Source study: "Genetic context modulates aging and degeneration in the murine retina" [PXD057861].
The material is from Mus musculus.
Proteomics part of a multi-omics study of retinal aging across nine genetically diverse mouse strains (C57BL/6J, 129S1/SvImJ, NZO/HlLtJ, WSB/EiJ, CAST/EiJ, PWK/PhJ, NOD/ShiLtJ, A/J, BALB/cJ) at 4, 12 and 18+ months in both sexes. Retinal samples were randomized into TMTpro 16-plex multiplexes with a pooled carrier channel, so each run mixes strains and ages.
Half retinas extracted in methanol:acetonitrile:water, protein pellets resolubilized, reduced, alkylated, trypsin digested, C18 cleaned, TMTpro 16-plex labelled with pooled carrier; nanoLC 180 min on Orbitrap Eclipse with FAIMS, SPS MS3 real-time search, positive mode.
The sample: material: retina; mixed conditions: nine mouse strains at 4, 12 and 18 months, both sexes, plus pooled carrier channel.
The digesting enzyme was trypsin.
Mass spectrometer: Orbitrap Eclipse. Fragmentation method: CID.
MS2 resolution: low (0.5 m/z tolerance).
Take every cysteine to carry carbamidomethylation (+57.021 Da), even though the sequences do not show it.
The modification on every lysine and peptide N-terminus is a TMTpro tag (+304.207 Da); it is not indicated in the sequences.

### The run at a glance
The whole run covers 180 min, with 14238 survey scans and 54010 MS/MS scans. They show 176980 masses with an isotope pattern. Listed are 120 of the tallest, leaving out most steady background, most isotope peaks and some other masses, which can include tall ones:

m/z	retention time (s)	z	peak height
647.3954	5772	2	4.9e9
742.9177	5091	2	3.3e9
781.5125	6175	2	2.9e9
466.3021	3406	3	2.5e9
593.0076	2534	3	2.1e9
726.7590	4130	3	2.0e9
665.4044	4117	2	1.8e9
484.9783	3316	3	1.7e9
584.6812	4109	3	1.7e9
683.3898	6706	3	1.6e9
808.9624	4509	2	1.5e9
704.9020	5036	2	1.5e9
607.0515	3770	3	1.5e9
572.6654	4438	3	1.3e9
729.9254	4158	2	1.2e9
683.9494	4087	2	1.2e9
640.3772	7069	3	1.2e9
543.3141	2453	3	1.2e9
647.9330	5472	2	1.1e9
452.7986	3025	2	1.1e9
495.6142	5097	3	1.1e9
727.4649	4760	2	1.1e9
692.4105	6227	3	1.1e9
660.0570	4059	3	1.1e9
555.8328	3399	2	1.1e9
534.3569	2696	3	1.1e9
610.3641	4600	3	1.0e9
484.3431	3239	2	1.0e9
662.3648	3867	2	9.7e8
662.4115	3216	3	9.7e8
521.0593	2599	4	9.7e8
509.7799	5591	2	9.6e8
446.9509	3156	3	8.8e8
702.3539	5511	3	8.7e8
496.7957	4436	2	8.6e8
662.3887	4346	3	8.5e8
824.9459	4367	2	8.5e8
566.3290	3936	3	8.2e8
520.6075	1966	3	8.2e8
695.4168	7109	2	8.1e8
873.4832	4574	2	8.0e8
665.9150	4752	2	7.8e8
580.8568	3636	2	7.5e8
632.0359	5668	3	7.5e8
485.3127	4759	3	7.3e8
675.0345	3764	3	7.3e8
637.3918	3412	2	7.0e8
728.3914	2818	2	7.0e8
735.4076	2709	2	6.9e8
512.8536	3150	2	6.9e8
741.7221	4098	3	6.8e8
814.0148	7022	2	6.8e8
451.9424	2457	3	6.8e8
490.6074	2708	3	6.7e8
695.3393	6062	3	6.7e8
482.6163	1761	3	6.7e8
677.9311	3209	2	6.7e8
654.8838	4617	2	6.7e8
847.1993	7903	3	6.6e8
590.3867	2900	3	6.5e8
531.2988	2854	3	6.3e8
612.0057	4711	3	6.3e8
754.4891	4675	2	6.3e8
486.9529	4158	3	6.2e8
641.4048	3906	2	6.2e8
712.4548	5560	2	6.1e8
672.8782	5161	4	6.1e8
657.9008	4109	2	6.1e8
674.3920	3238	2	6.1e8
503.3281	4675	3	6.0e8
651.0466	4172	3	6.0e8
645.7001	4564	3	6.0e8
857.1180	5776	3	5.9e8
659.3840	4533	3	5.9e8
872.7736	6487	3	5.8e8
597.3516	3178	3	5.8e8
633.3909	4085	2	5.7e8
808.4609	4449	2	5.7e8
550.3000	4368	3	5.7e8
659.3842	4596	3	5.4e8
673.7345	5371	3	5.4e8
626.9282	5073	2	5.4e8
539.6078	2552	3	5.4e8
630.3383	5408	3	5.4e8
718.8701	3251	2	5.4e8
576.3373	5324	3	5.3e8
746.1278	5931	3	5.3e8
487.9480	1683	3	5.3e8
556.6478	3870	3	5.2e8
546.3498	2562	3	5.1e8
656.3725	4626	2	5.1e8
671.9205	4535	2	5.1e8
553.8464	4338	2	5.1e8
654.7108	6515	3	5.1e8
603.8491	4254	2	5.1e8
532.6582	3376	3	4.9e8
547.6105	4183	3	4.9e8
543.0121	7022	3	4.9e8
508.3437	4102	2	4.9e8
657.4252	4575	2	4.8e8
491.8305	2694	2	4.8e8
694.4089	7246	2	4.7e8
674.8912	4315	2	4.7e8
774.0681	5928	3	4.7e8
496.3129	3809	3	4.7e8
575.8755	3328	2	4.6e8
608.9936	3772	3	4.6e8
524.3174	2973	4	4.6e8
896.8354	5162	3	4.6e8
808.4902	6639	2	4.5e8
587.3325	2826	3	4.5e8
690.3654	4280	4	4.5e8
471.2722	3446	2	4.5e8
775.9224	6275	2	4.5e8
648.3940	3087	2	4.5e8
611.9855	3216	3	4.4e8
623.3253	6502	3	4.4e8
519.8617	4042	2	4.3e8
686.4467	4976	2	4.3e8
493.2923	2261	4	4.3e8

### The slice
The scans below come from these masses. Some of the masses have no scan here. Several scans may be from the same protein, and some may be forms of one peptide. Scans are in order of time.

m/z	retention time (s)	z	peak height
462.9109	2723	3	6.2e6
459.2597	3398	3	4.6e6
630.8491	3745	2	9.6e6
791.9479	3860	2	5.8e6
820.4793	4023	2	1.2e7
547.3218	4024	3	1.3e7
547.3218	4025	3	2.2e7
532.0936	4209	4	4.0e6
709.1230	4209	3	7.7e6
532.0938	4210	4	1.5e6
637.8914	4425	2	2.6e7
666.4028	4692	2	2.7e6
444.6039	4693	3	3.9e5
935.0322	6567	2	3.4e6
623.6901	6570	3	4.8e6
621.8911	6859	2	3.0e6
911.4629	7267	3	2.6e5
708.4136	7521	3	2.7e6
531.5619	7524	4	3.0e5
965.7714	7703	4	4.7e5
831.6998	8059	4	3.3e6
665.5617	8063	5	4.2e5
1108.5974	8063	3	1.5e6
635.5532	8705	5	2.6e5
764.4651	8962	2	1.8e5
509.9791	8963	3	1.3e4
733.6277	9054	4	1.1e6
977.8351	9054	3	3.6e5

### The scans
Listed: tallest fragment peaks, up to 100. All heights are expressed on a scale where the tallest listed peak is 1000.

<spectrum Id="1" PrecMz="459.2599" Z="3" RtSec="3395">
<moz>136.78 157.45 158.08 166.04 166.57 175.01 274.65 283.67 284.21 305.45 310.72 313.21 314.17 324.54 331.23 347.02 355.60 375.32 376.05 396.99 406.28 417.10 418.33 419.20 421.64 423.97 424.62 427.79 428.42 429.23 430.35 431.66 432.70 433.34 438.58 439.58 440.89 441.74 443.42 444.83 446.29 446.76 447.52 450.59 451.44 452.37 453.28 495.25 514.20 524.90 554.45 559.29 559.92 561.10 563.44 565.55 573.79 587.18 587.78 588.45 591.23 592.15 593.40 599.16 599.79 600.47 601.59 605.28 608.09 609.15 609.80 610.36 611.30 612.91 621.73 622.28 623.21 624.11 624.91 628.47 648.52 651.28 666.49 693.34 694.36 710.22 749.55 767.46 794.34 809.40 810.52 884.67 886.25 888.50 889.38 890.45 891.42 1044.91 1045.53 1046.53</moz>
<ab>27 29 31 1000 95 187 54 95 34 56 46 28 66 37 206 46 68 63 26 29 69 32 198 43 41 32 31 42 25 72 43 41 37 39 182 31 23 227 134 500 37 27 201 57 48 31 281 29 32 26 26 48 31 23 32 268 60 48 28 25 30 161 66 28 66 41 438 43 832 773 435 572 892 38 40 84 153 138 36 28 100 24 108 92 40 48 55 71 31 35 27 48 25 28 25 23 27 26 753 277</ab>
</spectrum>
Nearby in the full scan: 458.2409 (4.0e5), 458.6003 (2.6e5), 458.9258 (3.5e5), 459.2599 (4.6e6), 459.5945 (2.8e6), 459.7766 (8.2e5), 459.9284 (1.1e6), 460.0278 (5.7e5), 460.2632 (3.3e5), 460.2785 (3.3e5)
Fragment assignments:
| m/z | ion |
|---|---|
| 175.01 | y1+ +R |
| 331.23 | y2+ +R |
| 166.04 | y2++ |
| 446.29 | y3+ +D |
| 418.33 | b1+ +L |
| 565.55 | b2+ +F |
| 666.49 | b3+ +T |
| 767.46 | b4+ +T |
| 1045.53 | b6+ +YD |
| 601.59 | b7++ +R |
| 693.34 | y5-NH3+ |
| 648.52 | b3-H2O+ |
| 453.28 | precursor-H2O+++ |
| 419.20 | b1+ M+1 |
| 694.36 | y5-NH3+ M+1 |
| 1046.53 | b6+ M+1 |
Possible peptides:
- LFTTYDRR: good
- FLTTYDRR: speculative

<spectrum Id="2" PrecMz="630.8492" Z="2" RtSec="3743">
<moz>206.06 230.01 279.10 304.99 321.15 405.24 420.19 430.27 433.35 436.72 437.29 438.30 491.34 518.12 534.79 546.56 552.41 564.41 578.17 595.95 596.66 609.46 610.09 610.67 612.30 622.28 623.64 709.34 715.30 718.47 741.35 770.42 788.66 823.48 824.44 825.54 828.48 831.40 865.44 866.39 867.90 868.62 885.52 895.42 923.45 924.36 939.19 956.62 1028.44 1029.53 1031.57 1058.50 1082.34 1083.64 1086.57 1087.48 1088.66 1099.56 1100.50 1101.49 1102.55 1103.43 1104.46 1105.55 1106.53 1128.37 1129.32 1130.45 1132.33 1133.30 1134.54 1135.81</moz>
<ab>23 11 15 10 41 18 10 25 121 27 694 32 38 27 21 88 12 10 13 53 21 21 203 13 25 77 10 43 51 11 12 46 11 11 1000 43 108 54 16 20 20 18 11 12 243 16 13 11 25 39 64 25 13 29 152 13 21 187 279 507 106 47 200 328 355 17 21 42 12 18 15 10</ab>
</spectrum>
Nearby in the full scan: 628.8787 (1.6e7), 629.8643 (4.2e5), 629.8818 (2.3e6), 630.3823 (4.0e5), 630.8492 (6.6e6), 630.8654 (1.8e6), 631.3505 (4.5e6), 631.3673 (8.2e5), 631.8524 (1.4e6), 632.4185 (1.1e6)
Fragment assignments:
| m/z | ion |
|---|---|
| 437.29 | y3+ +VYR |
| 715.30 | y5+ +YD |
| 828.48 | y6+ +I |
| 433.35 | b1+ +Q |
| 546.56 | b2+ +I |
| 709.34 | b3+ +Y |
| 824.44 | b4+ +D |
| 923.45 | b5+ +V |
| 1086.57 | b6+ +Y |
| 321.15 | y2-NH3+ |
| 1058.50 | a6+ |
| 438.30 | y3+ M+1 |
| 825.54 | b4+ M+1 |
| 924.36 | b5+ M+1 |
| 1087.48 | b6+ M+1 |
Possible peptides:
- QIYDVYR: firm

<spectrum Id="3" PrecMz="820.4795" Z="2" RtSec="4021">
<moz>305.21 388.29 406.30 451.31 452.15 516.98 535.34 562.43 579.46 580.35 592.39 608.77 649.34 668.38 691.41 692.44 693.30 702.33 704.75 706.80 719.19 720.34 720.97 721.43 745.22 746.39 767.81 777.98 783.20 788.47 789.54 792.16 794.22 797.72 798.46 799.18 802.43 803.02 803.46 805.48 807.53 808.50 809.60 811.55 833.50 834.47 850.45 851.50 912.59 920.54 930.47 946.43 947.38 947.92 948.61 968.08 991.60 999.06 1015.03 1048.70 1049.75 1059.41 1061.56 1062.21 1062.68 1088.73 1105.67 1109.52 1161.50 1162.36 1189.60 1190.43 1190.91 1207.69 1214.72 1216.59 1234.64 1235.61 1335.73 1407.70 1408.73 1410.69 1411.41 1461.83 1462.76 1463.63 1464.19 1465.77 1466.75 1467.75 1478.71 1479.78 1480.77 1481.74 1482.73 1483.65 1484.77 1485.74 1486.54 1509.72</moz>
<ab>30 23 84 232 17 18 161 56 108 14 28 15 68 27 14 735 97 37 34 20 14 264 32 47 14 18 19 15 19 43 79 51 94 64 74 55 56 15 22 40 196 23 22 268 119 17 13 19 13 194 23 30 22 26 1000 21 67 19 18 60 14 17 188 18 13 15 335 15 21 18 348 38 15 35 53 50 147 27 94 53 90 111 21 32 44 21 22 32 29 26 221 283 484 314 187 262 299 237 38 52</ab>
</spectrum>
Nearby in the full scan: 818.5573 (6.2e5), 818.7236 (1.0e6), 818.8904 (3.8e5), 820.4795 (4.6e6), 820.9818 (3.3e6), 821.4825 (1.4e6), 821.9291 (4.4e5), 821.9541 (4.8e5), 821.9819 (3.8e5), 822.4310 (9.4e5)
Fragment assignments:
| m/z | ion |
|---|---|
| 451.31 | y1+ +K |
| 579.46 | y2+ +Q |
| 692.44 | y3+ +L |
| 807.53 | y4+ +D |
| 920.54 | y5+ +L |
| 991.60 | y6+ +A |
| 1048.70 | y7+ +G |
| 1105.67 | y8+ +G |
| 1234.64 | y9+ +E |
| 406.30 | b1+ +T |
| 535.34 | b2+ +E |
| 592.39 | b3+ +G |
| 649.34 | b4+ +G |
| 720.34 | b5+ +A |
| 833.50 | b6+ +L |
| 948.61 | b7+ +D |
| 1061.56 | b8+ +L |
| 1189.60 | b9+ +Q |
| 562.43 | y2-NH3+ |
| 789.54 | y4-H2O+ |
| 1216.59 | y9-H2O+ |
| 702.33 | b5-H2O+ |
| 930.47 | b7-H2O+ |
| 805.48 | a6+ |
| 811.55 | precursor-H2O++ |
| 452.15 | y1+ M+1 |
| 580.35 | y2+ M+1 |
| 693.30 | y3+ M+1 |
| 808.50 | y4+ M+1 |
| 834.47 | b6+ M+1 |
| 1049.75 | y7+ M+1 |
| 1190.43 | b9+ M+1 |
| 1235.61 | y9+ M+1 |
Possible peptides:
- TEGGALDLQK: firm

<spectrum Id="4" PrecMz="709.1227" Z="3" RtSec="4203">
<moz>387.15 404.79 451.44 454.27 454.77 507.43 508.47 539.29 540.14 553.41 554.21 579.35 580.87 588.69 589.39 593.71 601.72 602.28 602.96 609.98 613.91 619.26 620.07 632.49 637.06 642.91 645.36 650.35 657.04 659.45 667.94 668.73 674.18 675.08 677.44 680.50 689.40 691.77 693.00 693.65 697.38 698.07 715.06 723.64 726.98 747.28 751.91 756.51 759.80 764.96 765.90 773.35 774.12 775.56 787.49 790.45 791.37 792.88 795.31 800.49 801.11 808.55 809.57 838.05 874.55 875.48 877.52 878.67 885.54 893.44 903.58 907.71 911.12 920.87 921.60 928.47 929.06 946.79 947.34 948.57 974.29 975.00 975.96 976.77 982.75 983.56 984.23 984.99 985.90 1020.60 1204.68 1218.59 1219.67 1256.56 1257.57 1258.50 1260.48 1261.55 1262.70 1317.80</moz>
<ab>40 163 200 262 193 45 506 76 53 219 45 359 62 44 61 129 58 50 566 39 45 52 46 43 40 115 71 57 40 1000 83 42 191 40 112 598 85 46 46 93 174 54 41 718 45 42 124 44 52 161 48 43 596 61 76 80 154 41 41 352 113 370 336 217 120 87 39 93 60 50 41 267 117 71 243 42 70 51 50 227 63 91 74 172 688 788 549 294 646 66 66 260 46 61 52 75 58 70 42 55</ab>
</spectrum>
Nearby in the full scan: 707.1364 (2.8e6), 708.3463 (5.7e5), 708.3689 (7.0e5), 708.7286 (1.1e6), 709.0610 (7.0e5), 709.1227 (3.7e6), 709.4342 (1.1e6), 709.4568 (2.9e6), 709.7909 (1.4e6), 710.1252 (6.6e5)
Fragment assignments:
| m/z | ion |
|---|---|
| 451.44 | y1+ +K |
| 508.47 | y2+ +G |
| 579.35 | y3+ +A |
| 680.50 | y4+ +T |
| 808.55 | y5+ +Q |
| 921.60 | y6+ +L |
| 1020.60 | y7+ +V |
| 609.98 | y9++ +PT |
| 907.71 | b3+ +AKV |
| 454.27 | b3++ |
| 553.41 | b5++ +PT |
| 602.96 | b6++ +V |
| 723.64 | b8++ +LQ |
| 774.12 | b9++ +T |
| 838.05 | b11++ +AG |
| 764.96 | b9-H2O++ |
| 976.77 | a4+ |
| 404.79 | b2++ or y5++ |
| 659.45 | y10++ or b7++ |
| 790.45 | y5-H2O+ or b2-H2O+ |
Possible peptides:
- AKVPTVLQTAGK: firm

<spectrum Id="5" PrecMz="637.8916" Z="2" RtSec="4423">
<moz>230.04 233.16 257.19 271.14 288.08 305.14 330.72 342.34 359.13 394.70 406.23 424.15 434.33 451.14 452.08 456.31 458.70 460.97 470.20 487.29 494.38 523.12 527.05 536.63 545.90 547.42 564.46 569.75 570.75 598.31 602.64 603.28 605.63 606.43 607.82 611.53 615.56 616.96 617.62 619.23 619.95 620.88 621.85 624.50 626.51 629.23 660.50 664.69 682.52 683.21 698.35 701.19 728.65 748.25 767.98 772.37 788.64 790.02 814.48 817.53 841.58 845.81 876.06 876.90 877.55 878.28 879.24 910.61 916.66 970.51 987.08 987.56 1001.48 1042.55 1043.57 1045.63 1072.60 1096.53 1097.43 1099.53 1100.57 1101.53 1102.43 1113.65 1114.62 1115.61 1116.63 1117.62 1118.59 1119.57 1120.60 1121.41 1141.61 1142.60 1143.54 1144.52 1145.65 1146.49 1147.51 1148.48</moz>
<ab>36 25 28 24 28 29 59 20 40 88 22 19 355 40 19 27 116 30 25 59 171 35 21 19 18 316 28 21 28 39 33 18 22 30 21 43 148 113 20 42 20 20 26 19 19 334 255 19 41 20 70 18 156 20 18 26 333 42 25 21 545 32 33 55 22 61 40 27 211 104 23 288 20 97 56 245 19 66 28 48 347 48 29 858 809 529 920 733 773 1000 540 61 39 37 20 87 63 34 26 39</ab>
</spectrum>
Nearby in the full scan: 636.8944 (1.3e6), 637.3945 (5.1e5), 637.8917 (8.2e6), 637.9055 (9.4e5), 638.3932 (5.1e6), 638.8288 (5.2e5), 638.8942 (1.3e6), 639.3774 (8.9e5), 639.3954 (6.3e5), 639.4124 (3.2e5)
Fragment assignments:
| m/z | ion |
|---|---|
| 487.29 | y4+ |
| 615.56 | y5+ +Q |
| 728.65 | y6+ +L |
| 841.58 | y7+ +I |
| 434.33 | b1+ +E |
| 547.42 | b2+ +I |
| 660.50 | b3+ +L |
| 788.64 | b4+ +Q |
| 916.66 | b5+ +Q |
| 987.56 | b6+ +A |
| 1100.57 | b7+ +L |
| 970.51 | b6-NH3+ |
| 629.23 | precursor-H2O++ |
| 1101.53 | b7+ M+1 |
Possible peptides:
- EILQQALR: firm

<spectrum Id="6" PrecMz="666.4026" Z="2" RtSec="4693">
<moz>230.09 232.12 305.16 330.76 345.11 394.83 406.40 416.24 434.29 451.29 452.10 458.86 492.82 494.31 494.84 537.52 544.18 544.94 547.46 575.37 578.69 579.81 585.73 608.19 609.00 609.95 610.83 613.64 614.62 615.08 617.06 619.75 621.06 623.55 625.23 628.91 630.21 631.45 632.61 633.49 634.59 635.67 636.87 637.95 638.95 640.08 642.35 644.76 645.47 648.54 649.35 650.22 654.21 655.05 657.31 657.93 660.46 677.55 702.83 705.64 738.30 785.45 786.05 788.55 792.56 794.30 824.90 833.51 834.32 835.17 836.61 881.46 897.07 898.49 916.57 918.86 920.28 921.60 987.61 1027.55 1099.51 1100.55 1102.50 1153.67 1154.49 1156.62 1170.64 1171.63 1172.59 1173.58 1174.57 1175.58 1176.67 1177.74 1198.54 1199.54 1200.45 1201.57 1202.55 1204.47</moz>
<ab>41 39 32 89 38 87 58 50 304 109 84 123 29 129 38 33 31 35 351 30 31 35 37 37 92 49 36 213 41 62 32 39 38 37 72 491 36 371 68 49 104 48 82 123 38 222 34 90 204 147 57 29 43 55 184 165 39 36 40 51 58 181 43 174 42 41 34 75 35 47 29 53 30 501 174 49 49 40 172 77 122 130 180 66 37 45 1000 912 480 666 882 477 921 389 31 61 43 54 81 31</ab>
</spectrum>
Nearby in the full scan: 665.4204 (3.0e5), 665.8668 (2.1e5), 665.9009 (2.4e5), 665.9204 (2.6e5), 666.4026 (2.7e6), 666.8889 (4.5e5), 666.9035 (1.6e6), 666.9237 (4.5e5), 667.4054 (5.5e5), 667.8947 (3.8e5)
Compared with scan 5, this peptide measures about 57.02 Da heavier. Recurring here: that scan's b1+, b2+, b3+, b4+, b5+, b6+ and b7+. Moved by the same mass: scan 5's y6+ to 785.45 (y7+ here), y7+ to 898.49 (y8+ here).
Fragment assignments:
| m/z | ion |
|---|---|
| 232.12 | y2+ +RG |
| 416.24 | y4+ +AL |
| 785.45 | y7+ +LQQ |
| 898.49 | y8+ +I |
| 434.29 | b1+ +E |
| 547.46 | b2+ +I |
| 660.46 | b3+ +L |
| 788.55 | b4+ +Q |
| 916.57 | b5+ +Q |
| 987.61 | b6+ +A |
| 1100.55 | b7+ +L |
| 628.91 | b8++ +R |
| 642.35 | b3-H2O+ |
| 657.31 | precursor-H2O++ |
Possible peptides:
- EILQQALRG: firm

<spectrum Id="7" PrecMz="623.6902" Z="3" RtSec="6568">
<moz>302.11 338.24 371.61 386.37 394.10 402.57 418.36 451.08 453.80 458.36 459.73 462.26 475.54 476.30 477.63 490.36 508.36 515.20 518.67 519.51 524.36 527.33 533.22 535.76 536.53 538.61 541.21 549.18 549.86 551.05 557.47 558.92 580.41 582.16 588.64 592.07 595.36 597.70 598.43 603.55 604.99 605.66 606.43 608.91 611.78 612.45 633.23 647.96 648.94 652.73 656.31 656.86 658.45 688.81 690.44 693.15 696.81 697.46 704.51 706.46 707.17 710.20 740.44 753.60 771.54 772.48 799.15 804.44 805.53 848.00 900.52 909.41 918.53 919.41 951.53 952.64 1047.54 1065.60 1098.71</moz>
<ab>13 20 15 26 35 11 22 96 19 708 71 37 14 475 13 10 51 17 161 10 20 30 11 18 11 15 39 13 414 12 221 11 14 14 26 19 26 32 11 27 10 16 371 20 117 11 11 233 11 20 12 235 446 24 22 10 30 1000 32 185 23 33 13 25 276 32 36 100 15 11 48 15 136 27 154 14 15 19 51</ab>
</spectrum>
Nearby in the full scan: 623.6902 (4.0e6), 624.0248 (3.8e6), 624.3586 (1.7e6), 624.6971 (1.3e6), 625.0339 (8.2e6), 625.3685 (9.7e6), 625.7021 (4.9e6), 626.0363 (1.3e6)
Fragment assignments:
| m/z | ion |
|---|---|
| 458.36 | y4+ |
| 557.47 | y5+ +V |
| 658.45 | y6+ +T |
| 771.54 | y7+ +L |
| 386.37 | y7++ |
| 918.53 | y8+ +F |
| 418.36 | b1+ +I |
| 603.55 | b3+ +GQ |
| 690.44 | b4+ +S |
| 951.53 | b6+ +NF |
| 476.30 | b6++ |
| 1098.71 | b7+ +F |
| 549.86 | b7++ |
| 606.43 | b8++ +L |
| 656.86 | b9++ +T |
| 706.46 | b10++ +V |
| 451.08 | y8-H2O++ |
| 647.96 | b9-H2O++ |
| 697.46 | b10-H2O++ |
| 804.44 | b5+ or b12++ |
| 772.48 | y7+ M+1 |
| 919.41 | y8+ M+1 |
| 952.64 | b6+ M+1 |
Possible peptides:
- IGQSNFFLTVPVSR: firm

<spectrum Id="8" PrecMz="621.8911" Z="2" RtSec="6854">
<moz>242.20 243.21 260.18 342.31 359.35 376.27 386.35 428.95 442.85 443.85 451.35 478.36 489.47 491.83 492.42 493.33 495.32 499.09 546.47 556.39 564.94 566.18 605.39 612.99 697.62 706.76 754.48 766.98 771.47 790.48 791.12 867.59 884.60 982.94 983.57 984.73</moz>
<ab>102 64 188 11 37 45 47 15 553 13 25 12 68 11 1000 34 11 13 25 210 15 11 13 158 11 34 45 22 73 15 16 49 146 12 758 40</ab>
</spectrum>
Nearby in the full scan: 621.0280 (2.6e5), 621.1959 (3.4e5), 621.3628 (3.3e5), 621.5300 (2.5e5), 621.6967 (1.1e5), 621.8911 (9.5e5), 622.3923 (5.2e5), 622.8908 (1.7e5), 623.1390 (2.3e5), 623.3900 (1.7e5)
Fragment assignments:
| m/z | ion |
|---|---|
| 260.18 | y2+ +QL |
| 359.35 | y3+ +V |
| 376.27 | b1+ +A |
| 489.47 | b2+ +I |
| 546.47 | b3+ +G |
| 771.47 | b5+ +PQ |
| 884.60 | b6+ +L |
| 983.57 | b7+ +V |
| 242.20 | y2-H2O+ |
| 612.99 | precursor-H2O++ |
| 984.73 | b7+ M+1 |
Possible peptides:
- AIGPQLVQL: firm

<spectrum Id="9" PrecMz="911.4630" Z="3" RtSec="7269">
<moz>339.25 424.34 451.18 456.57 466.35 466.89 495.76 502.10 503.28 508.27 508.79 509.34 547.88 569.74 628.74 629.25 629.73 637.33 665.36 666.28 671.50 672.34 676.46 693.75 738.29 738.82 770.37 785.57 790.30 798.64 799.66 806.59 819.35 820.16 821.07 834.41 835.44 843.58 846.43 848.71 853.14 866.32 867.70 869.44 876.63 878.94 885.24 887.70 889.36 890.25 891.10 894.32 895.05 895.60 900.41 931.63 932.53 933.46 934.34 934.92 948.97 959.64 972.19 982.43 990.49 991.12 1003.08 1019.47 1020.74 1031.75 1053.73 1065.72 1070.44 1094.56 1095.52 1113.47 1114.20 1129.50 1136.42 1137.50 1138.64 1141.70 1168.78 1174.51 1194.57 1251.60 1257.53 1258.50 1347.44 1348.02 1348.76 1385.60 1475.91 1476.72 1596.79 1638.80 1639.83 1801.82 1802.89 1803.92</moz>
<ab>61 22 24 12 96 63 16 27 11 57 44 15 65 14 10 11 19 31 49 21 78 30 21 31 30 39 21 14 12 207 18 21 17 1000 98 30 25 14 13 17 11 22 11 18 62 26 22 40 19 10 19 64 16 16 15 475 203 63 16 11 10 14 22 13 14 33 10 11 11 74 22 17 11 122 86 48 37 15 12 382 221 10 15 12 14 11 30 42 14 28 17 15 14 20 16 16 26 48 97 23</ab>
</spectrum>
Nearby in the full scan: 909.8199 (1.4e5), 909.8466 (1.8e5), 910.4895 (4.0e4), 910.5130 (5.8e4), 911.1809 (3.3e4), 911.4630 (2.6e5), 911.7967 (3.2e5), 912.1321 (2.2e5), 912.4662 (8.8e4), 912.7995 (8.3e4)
Fragment assignments:
| m/z | ion |
|---|---|
| 451.18 | y1+ +K |
| 508.27 | y2+ +G |
| 671.50 | y3+ +Y |
| 834.41 | y4+ +Y |
| 931.63 | y5+ +P |
| 466.35 | y5++ |
| 1094.56 | y6+ +Y |
| 547.88 | y6++ |
| 1257.53 | y7+ +Y |
| 798.64 | y10++ +PLQ |
| 770.37 | b5+ |
| 1137.50 | b8+ +YGF |
| 738.29 | b11++ +PLQ |
| 820.16 | b12++ +Y |
| 1801.82 | b13+ +Y |
| 1031.75 | b15++ +PY |
| 665.36 | b10-H2O++ |
| 672.34 | y3+ M+1 |
| 932.53 | y5+ M+1 |
| 1095.52 | y6+ M+1 |
| 1138.64 | b8+ M+1 |
Possible peptides:
- GMGGYYGFPLQYYPYYGK: firm

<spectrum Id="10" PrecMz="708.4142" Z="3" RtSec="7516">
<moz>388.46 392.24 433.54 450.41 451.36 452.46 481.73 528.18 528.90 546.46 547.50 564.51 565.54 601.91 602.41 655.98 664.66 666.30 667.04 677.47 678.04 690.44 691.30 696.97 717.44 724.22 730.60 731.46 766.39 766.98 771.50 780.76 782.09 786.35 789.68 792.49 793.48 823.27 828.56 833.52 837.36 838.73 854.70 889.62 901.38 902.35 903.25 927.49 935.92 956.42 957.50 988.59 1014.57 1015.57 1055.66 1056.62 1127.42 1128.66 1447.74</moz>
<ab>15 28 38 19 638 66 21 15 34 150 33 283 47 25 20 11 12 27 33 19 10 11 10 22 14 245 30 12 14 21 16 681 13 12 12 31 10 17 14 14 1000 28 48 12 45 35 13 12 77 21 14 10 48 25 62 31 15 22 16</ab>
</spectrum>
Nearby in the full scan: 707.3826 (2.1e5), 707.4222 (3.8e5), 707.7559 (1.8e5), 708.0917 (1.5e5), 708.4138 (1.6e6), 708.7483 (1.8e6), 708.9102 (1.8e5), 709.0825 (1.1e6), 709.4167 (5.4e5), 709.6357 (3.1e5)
Fragment assignments:
| m/z | ion |
|---|---|
| 451.36 | y1+ +K |
| 564.51 | y2+ +I |
| 792.49 | y4+ +DL |
| 546.46 | b2+ +QI |
| 730.60 | b4+ +PS |
| 1055.66 | b7+ +PEV |
| 601.91 | b8++ +F |
| 724.22 | b10++ +ED |
| 780.76 | b11++ +L |
| 837.36 | b12++ +I |
| 452.46 | y1+ M+1 |
| 565.54 | y2+ M+1 |
| 731.46 | b4+ M+1 |
| 793.48 | y4+ M+1 |
| 1056.62 | b7+ M+1 |
Possible peptides:
- QIPSPEVFEDLIK: firm

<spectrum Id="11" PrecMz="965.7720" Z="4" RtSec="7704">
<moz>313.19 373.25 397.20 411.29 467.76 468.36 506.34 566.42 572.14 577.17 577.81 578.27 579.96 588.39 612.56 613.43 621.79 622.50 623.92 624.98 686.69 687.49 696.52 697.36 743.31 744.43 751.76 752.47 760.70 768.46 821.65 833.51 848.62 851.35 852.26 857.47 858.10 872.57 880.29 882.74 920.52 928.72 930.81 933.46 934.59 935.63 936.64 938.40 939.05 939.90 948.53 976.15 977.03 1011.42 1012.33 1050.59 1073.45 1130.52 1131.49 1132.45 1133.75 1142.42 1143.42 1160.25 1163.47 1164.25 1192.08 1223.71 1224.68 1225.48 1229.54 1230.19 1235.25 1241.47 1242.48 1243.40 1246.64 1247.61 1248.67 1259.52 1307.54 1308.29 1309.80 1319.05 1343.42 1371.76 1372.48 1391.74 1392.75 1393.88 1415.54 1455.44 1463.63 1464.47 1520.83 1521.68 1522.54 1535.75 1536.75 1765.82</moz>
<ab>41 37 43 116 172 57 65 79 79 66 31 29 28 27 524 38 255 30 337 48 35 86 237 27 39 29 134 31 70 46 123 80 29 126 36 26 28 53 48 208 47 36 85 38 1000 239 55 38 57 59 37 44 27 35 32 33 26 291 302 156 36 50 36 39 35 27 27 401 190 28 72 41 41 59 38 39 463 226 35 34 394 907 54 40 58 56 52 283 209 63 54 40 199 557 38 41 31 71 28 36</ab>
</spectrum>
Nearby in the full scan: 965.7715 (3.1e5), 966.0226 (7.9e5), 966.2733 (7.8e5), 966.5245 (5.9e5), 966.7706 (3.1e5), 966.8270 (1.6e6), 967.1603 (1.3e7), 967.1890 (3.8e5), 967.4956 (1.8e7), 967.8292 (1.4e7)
Fragment assignments:
| m/z | ion |
|---|---|
| 857.47 | y7+ |
| 1223.71 | y11+ |
| 612.56 | y11++ |
| 1391.74 | y13+ +PA |
| 696.52 | y13++ |
| 882.74 | y16++ +PFQ |
| 1131.49 | y21++ |
| 1160.25 | y22++ +G |
| 1307.54 | y25++ +PPT |
| 1343.42 | y26++ +A |
| 1371.76 | y27++ +G |
| 1463.63 | y29++ +PS |
| 821.65 | b5+ |
| 411.29 | b5++ |
| 934.59 | b6+ +L |
| 467.76 | b6++ |
| 1246.64 | b10+ |
| 623.92 | b10++ |
| 1235.25 | b22++ |
| 930.81 | y17-H2O++ |
| 935.63 | b6+ M+1 |
| 1224.68 | y11+ M+1 |
| 1247.61 | b10+ M+1 |
| 1392.75 | y13+ M+1 |
Possible peptides:
- ASNPFLPSGAPPTGPSVTNPFQPAPPATLTLNQLR: firm

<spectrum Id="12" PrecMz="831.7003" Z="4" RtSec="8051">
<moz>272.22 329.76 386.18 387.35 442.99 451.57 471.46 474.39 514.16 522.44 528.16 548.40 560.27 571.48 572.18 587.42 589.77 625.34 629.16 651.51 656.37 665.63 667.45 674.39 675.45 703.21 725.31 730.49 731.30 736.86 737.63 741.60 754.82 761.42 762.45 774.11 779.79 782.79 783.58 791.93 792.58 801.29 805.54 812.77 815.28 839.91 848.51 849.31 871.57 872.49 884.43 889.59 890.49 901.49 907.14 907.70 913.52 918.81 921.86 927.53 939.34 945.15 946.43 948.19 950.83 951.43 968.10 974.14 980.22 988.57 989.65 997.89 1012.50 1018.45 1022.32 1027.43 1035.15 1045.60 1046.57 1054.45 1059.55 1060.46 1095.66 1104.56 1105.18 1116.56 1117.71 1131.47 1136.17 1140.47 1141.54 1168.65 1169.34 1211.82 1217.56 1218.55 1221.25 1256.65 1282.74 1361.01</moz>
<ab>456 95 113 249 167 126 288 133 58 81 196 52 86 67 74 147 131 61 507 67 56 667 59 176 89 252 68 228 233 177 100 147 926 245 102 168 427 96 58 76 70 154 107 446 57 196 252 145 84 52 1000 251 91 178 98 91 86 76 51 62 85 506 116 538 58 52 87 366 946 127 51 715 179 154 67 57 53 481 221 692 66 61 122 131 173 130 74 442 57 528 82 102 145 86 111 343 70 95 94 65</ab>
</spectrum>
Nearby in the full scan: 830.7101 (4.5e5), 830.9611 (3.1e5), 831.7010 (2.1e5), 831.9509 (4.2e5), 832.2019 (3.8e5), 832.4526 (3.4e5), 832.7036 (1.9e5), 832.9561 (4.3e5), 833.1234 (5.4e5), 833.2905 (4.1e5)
Fragment assignments:
| m/z | ion |
|---|---|
| 272.22 | y2+ +PR |
| 387.35 | y3+ +D |
| 474.39 | y4+ +S |
| 587.42 | y5+ +L |
| 674.39 | y6+ +S |
| 761.42 | y7+ +S |
| 889.59 | y8+ +Q |
| 988.57 | y9+ +V |
| 1045.60 | y10+ +G |
| 1116.56 | y11+ +A |
| 1217.56 | y12+ +T |
| 779.79 | y15++ +QVL |
| 815.28 | y16++ +A |
| 329.76 | b3++ +SHE |
| 386.18 | b4++ +I |
| 442.99 | b5++ +L |
| 471.46 | b6++ +G |
| 528.16 | b7++ +I |
| 571.48 | b8++ +S |
| 1256.65 | b9+ +D |
| 629.16 | b9++ |
| 741.60 | b11++ +PQ |
| 791.93 | b12++ +T |
| 848.51 | b13++ +L |
| 948.19 | b15++ +AQ |
| 997.89 | b16++ +V |
| 1054.45 | b17++ +L |
| 1104.56 | b18++ +T |
| 1140.47 | b19++ +A |
| 1168.65 | b20++ +G |
| 1218.55 | b21++ +V |
| 656.37 | y6-H2O+ |
| 1095.66 | b18-H2O++ |
| 884.43 | b5+ or b14++ |
| 675.45 | y6+ M+1 |
| 762.45 | y7+ M+1 |
| 890.49 | y8+ M+1 |
| 989.65 | y9+ M+1 |
| 1046.57 | y10+ M+1 |
| 1117.71 | y11+ M+1 |
Possible peptides:
- SHEILGISDPQTLAQVLTAGVQSSLSDPR: firm

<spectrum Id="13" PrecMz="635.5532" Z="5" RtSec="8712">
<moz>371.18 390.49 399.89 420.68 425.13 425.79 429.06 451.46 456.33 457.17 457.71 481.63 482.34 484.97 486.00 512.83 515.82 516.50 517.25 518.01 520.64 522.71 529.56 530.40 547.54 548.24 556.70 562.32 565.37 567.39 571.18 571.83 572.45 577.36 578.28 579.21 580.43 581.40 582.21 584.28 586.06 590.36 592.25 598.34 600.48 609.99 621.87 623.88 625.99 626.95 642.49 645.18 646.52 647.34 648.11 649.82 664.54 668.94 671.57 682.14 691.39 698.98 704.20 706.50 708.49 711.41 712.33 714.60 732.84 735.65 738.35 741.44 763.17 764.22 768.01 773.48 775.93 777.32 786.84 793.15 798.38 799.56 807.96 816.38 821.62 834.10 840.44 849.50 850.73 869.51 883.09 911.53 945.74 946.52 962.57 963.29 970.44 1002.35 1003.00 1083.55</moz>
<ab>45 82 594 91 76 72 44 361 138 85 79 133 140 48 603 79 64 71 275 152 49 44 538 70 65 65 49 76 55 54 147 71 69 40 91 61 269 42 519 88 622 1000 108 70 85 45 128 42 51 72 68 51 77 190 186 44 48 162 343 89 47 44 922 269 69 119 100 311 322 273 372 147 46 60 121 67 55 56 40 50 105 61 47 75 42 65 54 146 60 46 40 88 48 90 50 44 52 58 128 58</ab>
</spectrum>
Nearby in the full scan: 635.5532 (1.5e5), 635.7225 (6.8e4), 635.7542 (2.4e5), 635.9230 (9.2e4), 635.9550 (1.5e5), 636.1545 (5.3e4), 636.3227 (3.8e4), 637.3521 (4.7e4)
Fragment assignments:
| m/z | ion |
|---|---|
| 451.46 | y1+ +K |
| 798.38 | y4+ +PHL |
| 399.89 | y4++ |
| 486.00 | y6++ +GD |
| 529.56 | y7++ +S |
| 586.06 | y8++ +L |
| 706.50 | y10++ +QI |
| 571.18 | y13+++ +ADL |
| 590.36 | y14+++ +G |
| 671.57 | y16+++ +ML |
| 714.60 | y17+++ +E |
| 738.35 | y18+++ +A |
| 592.25 | b3+ +VTS |
| 849.50 | b6+ +EGA |
| 962.57 | b7+ +L |
| 732.84 | b12++ |
| 768.01 | b13++ +A |
| 1003.00 | b17++ |
| 799.56 | y4+ M+1 |
Possible peptides:
- VTSEGALAEMLGADLQILSGDPHLK: firm

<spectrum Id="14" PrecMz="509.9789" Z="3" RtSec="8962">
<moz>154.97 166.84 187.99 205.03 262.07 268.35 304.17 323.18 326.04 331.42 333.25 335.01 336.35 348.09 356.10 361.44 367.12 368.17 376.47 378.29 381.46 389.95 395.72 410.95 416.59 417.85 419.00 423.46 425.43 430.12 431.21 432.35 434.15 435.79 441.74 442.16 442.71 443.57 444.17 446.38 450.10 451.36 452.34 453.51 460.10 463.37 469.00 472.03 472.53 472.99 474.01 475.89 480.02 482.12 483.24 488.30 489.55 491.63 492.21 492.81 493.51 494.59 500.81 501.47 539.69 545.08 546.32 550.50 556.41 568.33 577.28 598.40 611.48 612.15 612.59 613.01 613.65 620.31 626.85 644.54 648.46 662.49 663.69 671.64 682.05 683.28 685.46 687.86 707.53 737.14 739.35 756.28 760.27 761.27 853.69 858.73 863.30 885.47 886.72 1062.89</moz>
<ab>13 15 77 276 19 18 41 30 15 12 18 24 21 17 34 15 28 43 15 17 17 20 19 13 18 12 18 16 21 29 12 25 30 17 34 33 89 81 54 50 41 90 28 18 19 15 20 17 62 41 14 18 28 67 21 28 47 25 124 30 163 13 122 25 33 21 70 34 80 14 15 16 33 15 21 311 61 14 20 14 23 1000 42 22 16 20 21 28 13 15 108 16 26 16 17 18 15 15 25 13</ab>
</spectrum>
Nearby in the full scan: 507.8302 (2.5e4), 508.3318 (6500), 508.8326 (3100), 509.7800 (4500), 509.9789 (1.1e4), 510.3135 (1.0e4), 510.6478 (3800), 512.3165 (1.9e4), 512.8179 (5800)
Fragment assignments:
| m/z | ion |
|---|---|
| 205.03 | y1+ +W |
| 304.17 | y2+ +V |
| 546.32 | b3+ +AIG |
| 442.71 | b6++ +PQL |
| 492.21 | b7++ +V |
| 556.41 | b8++ +Q |
| 613.01 | b9++ +L |
| 662.49 | b10++ +V |
Possible peptides:
- AIGPQLVQLVW: good

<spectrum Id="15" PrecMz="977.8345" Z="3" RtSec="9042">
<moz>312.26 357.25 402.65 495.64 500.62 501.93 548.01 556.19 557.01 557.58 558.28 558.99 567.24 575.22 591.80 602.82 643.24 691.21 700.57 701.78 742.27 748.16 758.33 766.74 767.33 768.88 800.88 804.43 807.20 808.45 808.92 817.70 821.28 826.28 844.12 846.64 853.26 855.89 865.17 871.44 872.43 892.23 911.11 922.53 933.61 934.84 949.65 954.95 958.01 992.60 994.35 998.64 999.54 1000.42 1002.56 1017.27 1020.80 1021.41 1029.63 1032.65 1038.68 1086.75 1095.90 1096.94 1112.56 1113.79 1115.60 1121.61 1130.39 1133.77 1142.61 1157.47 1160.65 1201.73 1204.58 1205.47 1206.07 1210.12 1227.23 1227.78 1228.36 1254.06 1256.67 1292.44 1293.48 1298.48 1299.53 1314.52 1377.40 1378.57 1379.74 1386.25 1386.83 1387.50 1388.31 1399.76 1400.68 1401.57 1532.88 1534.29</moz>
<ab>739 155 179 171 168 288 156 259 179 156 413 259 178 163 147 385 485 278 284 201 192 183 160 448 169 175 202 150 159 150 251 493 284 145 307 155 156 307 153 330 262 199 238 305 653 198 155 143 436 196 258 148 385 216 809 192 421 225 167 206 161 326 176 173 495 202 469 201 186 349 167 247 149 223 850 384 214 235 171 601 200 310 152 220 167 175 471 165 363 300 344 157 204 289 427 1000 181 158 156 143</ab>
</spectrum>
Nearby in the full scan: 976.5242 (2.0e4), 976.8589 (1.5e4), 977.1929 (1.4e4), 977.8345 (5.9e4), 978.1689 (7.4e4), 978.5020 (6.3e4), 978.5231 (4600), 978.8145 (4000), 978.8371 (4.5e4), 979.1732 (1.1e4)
Fragment assignments:
| m/z | ion |
|---|---|
| 312.26 | y2+ +HR |
| 556.19 | y4+ +ED |
| 643.24 | y5+ +S |
| 871.44 | y7+ +EV |
| 999.54 | y8+ +Q |
| 1112.56 | y9+ +L |
| 1227.78 | y10+ +D |
| 1399.76 | y12+ +TA |
| 700.57 | y12++ |
| 821.28 | y14++ +QL |
| 1228.36 | y22++ |
| 933.61 | b6+ |
| 1133.77 | b8+ +SL |
| 1532.88 | b12+ |
| 767.33 | b12++ |
| 817.70 | b13++ +T |
| 853.26 | b14++ +A |
| 1095.90 | b18++ |
| 844.12 | b14-H2O++ |
| 1086.75 | b18-H2O++ |
| 992.60 | a7+ |
| 1000.42 | y8+ M+1 |
| 1400.68 | y12+ M+1 |
Possible peptides:
- TAVDLESLASQLTADLQEVSEDHR: firm

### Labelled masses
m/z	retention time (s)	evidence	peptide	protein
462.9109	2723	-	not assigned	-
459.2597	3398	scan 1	LFTTYDRR	Rbp3
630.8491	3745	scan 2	QIYDVYR	Eif4a3
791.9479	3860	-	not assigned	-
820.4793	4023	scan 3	TEGGALDLQK	Rbp3
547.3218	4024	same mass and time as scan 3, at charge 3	TEGGALDLQK	Rbp3
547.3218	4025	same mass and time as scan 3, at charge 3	TEGGALDLQK	Rbp3
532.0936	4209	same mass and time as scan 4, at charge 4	AKVPTVLQTAGK	Rbp3
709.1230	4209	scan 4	AKVPTVLQTAGK	Rbp3
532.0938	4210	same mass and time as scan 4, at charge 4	AKVPTVLQTAGK	Rbp3
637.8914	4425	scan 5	EILQQALR	Rbp3
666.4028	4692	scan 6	EILQQALRG	Rbp3
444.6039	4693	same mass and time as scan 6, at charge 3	EILQQALRG	Rbp3
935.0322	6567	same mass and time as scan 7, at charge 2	IGQSNFFLTVPVSR	Rbp3
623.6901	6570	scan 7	IGQSNFFLTVPVSR	Rbp3
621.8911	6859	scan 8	AIGPQLVQL	Rbp3
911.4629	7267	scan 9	GMGGYYGFPLQYYPYYGK	Atp1b1
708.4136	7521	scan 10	QIPSPEVFEDLIK	Rbp3
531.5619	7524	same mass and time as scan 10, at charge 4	QIPSPEVFEDLIK	Rbp3
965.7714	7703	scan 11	ASNPFLPSGAPPTGPSVTNPFQPAPPATLTLNQLR	Epn1
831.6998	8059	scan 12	SHEILGISDPQTLAQVLTAGVQSSLSDPR	Rbp3
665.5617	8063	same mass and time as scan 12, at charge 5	SHEILGISDPQTLAQVLTAGVQSSLSDPR	Rbp3
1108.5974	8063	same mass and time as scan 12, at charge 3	SHEILGISDPQTLAQVLTAGVQSSLSDPR	Rbp3
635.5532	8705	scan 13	VTSEGALAEMLGADLQILSGDPHLK	Rbp3
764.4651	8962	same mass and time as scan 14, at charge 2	AIGPQLVQLVW	Rbp3
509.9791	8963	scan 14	AIGPQLVQLVW	Rbp3
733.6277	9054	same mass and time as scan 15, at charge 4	TAVDLESLASQLTADLQEVSEDHR	Rbp3
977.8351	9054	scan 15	TAVDLESLASQLTADLQEVSEDHR	Rbp3

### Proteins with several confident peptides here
- Scans 1, 3, 4, 5, 6, 7, 8, 10, 12, 13, 14 and 15: 12 peptides of Retinol-binding protein 3 (Rbp3, P49194). These scans cover residues 58-86, 259-268, 271-284, 504-511, 673-696, 757-767, 933-944, 973-997, 1016-1028 and 1226-1234 of its 1234 residues.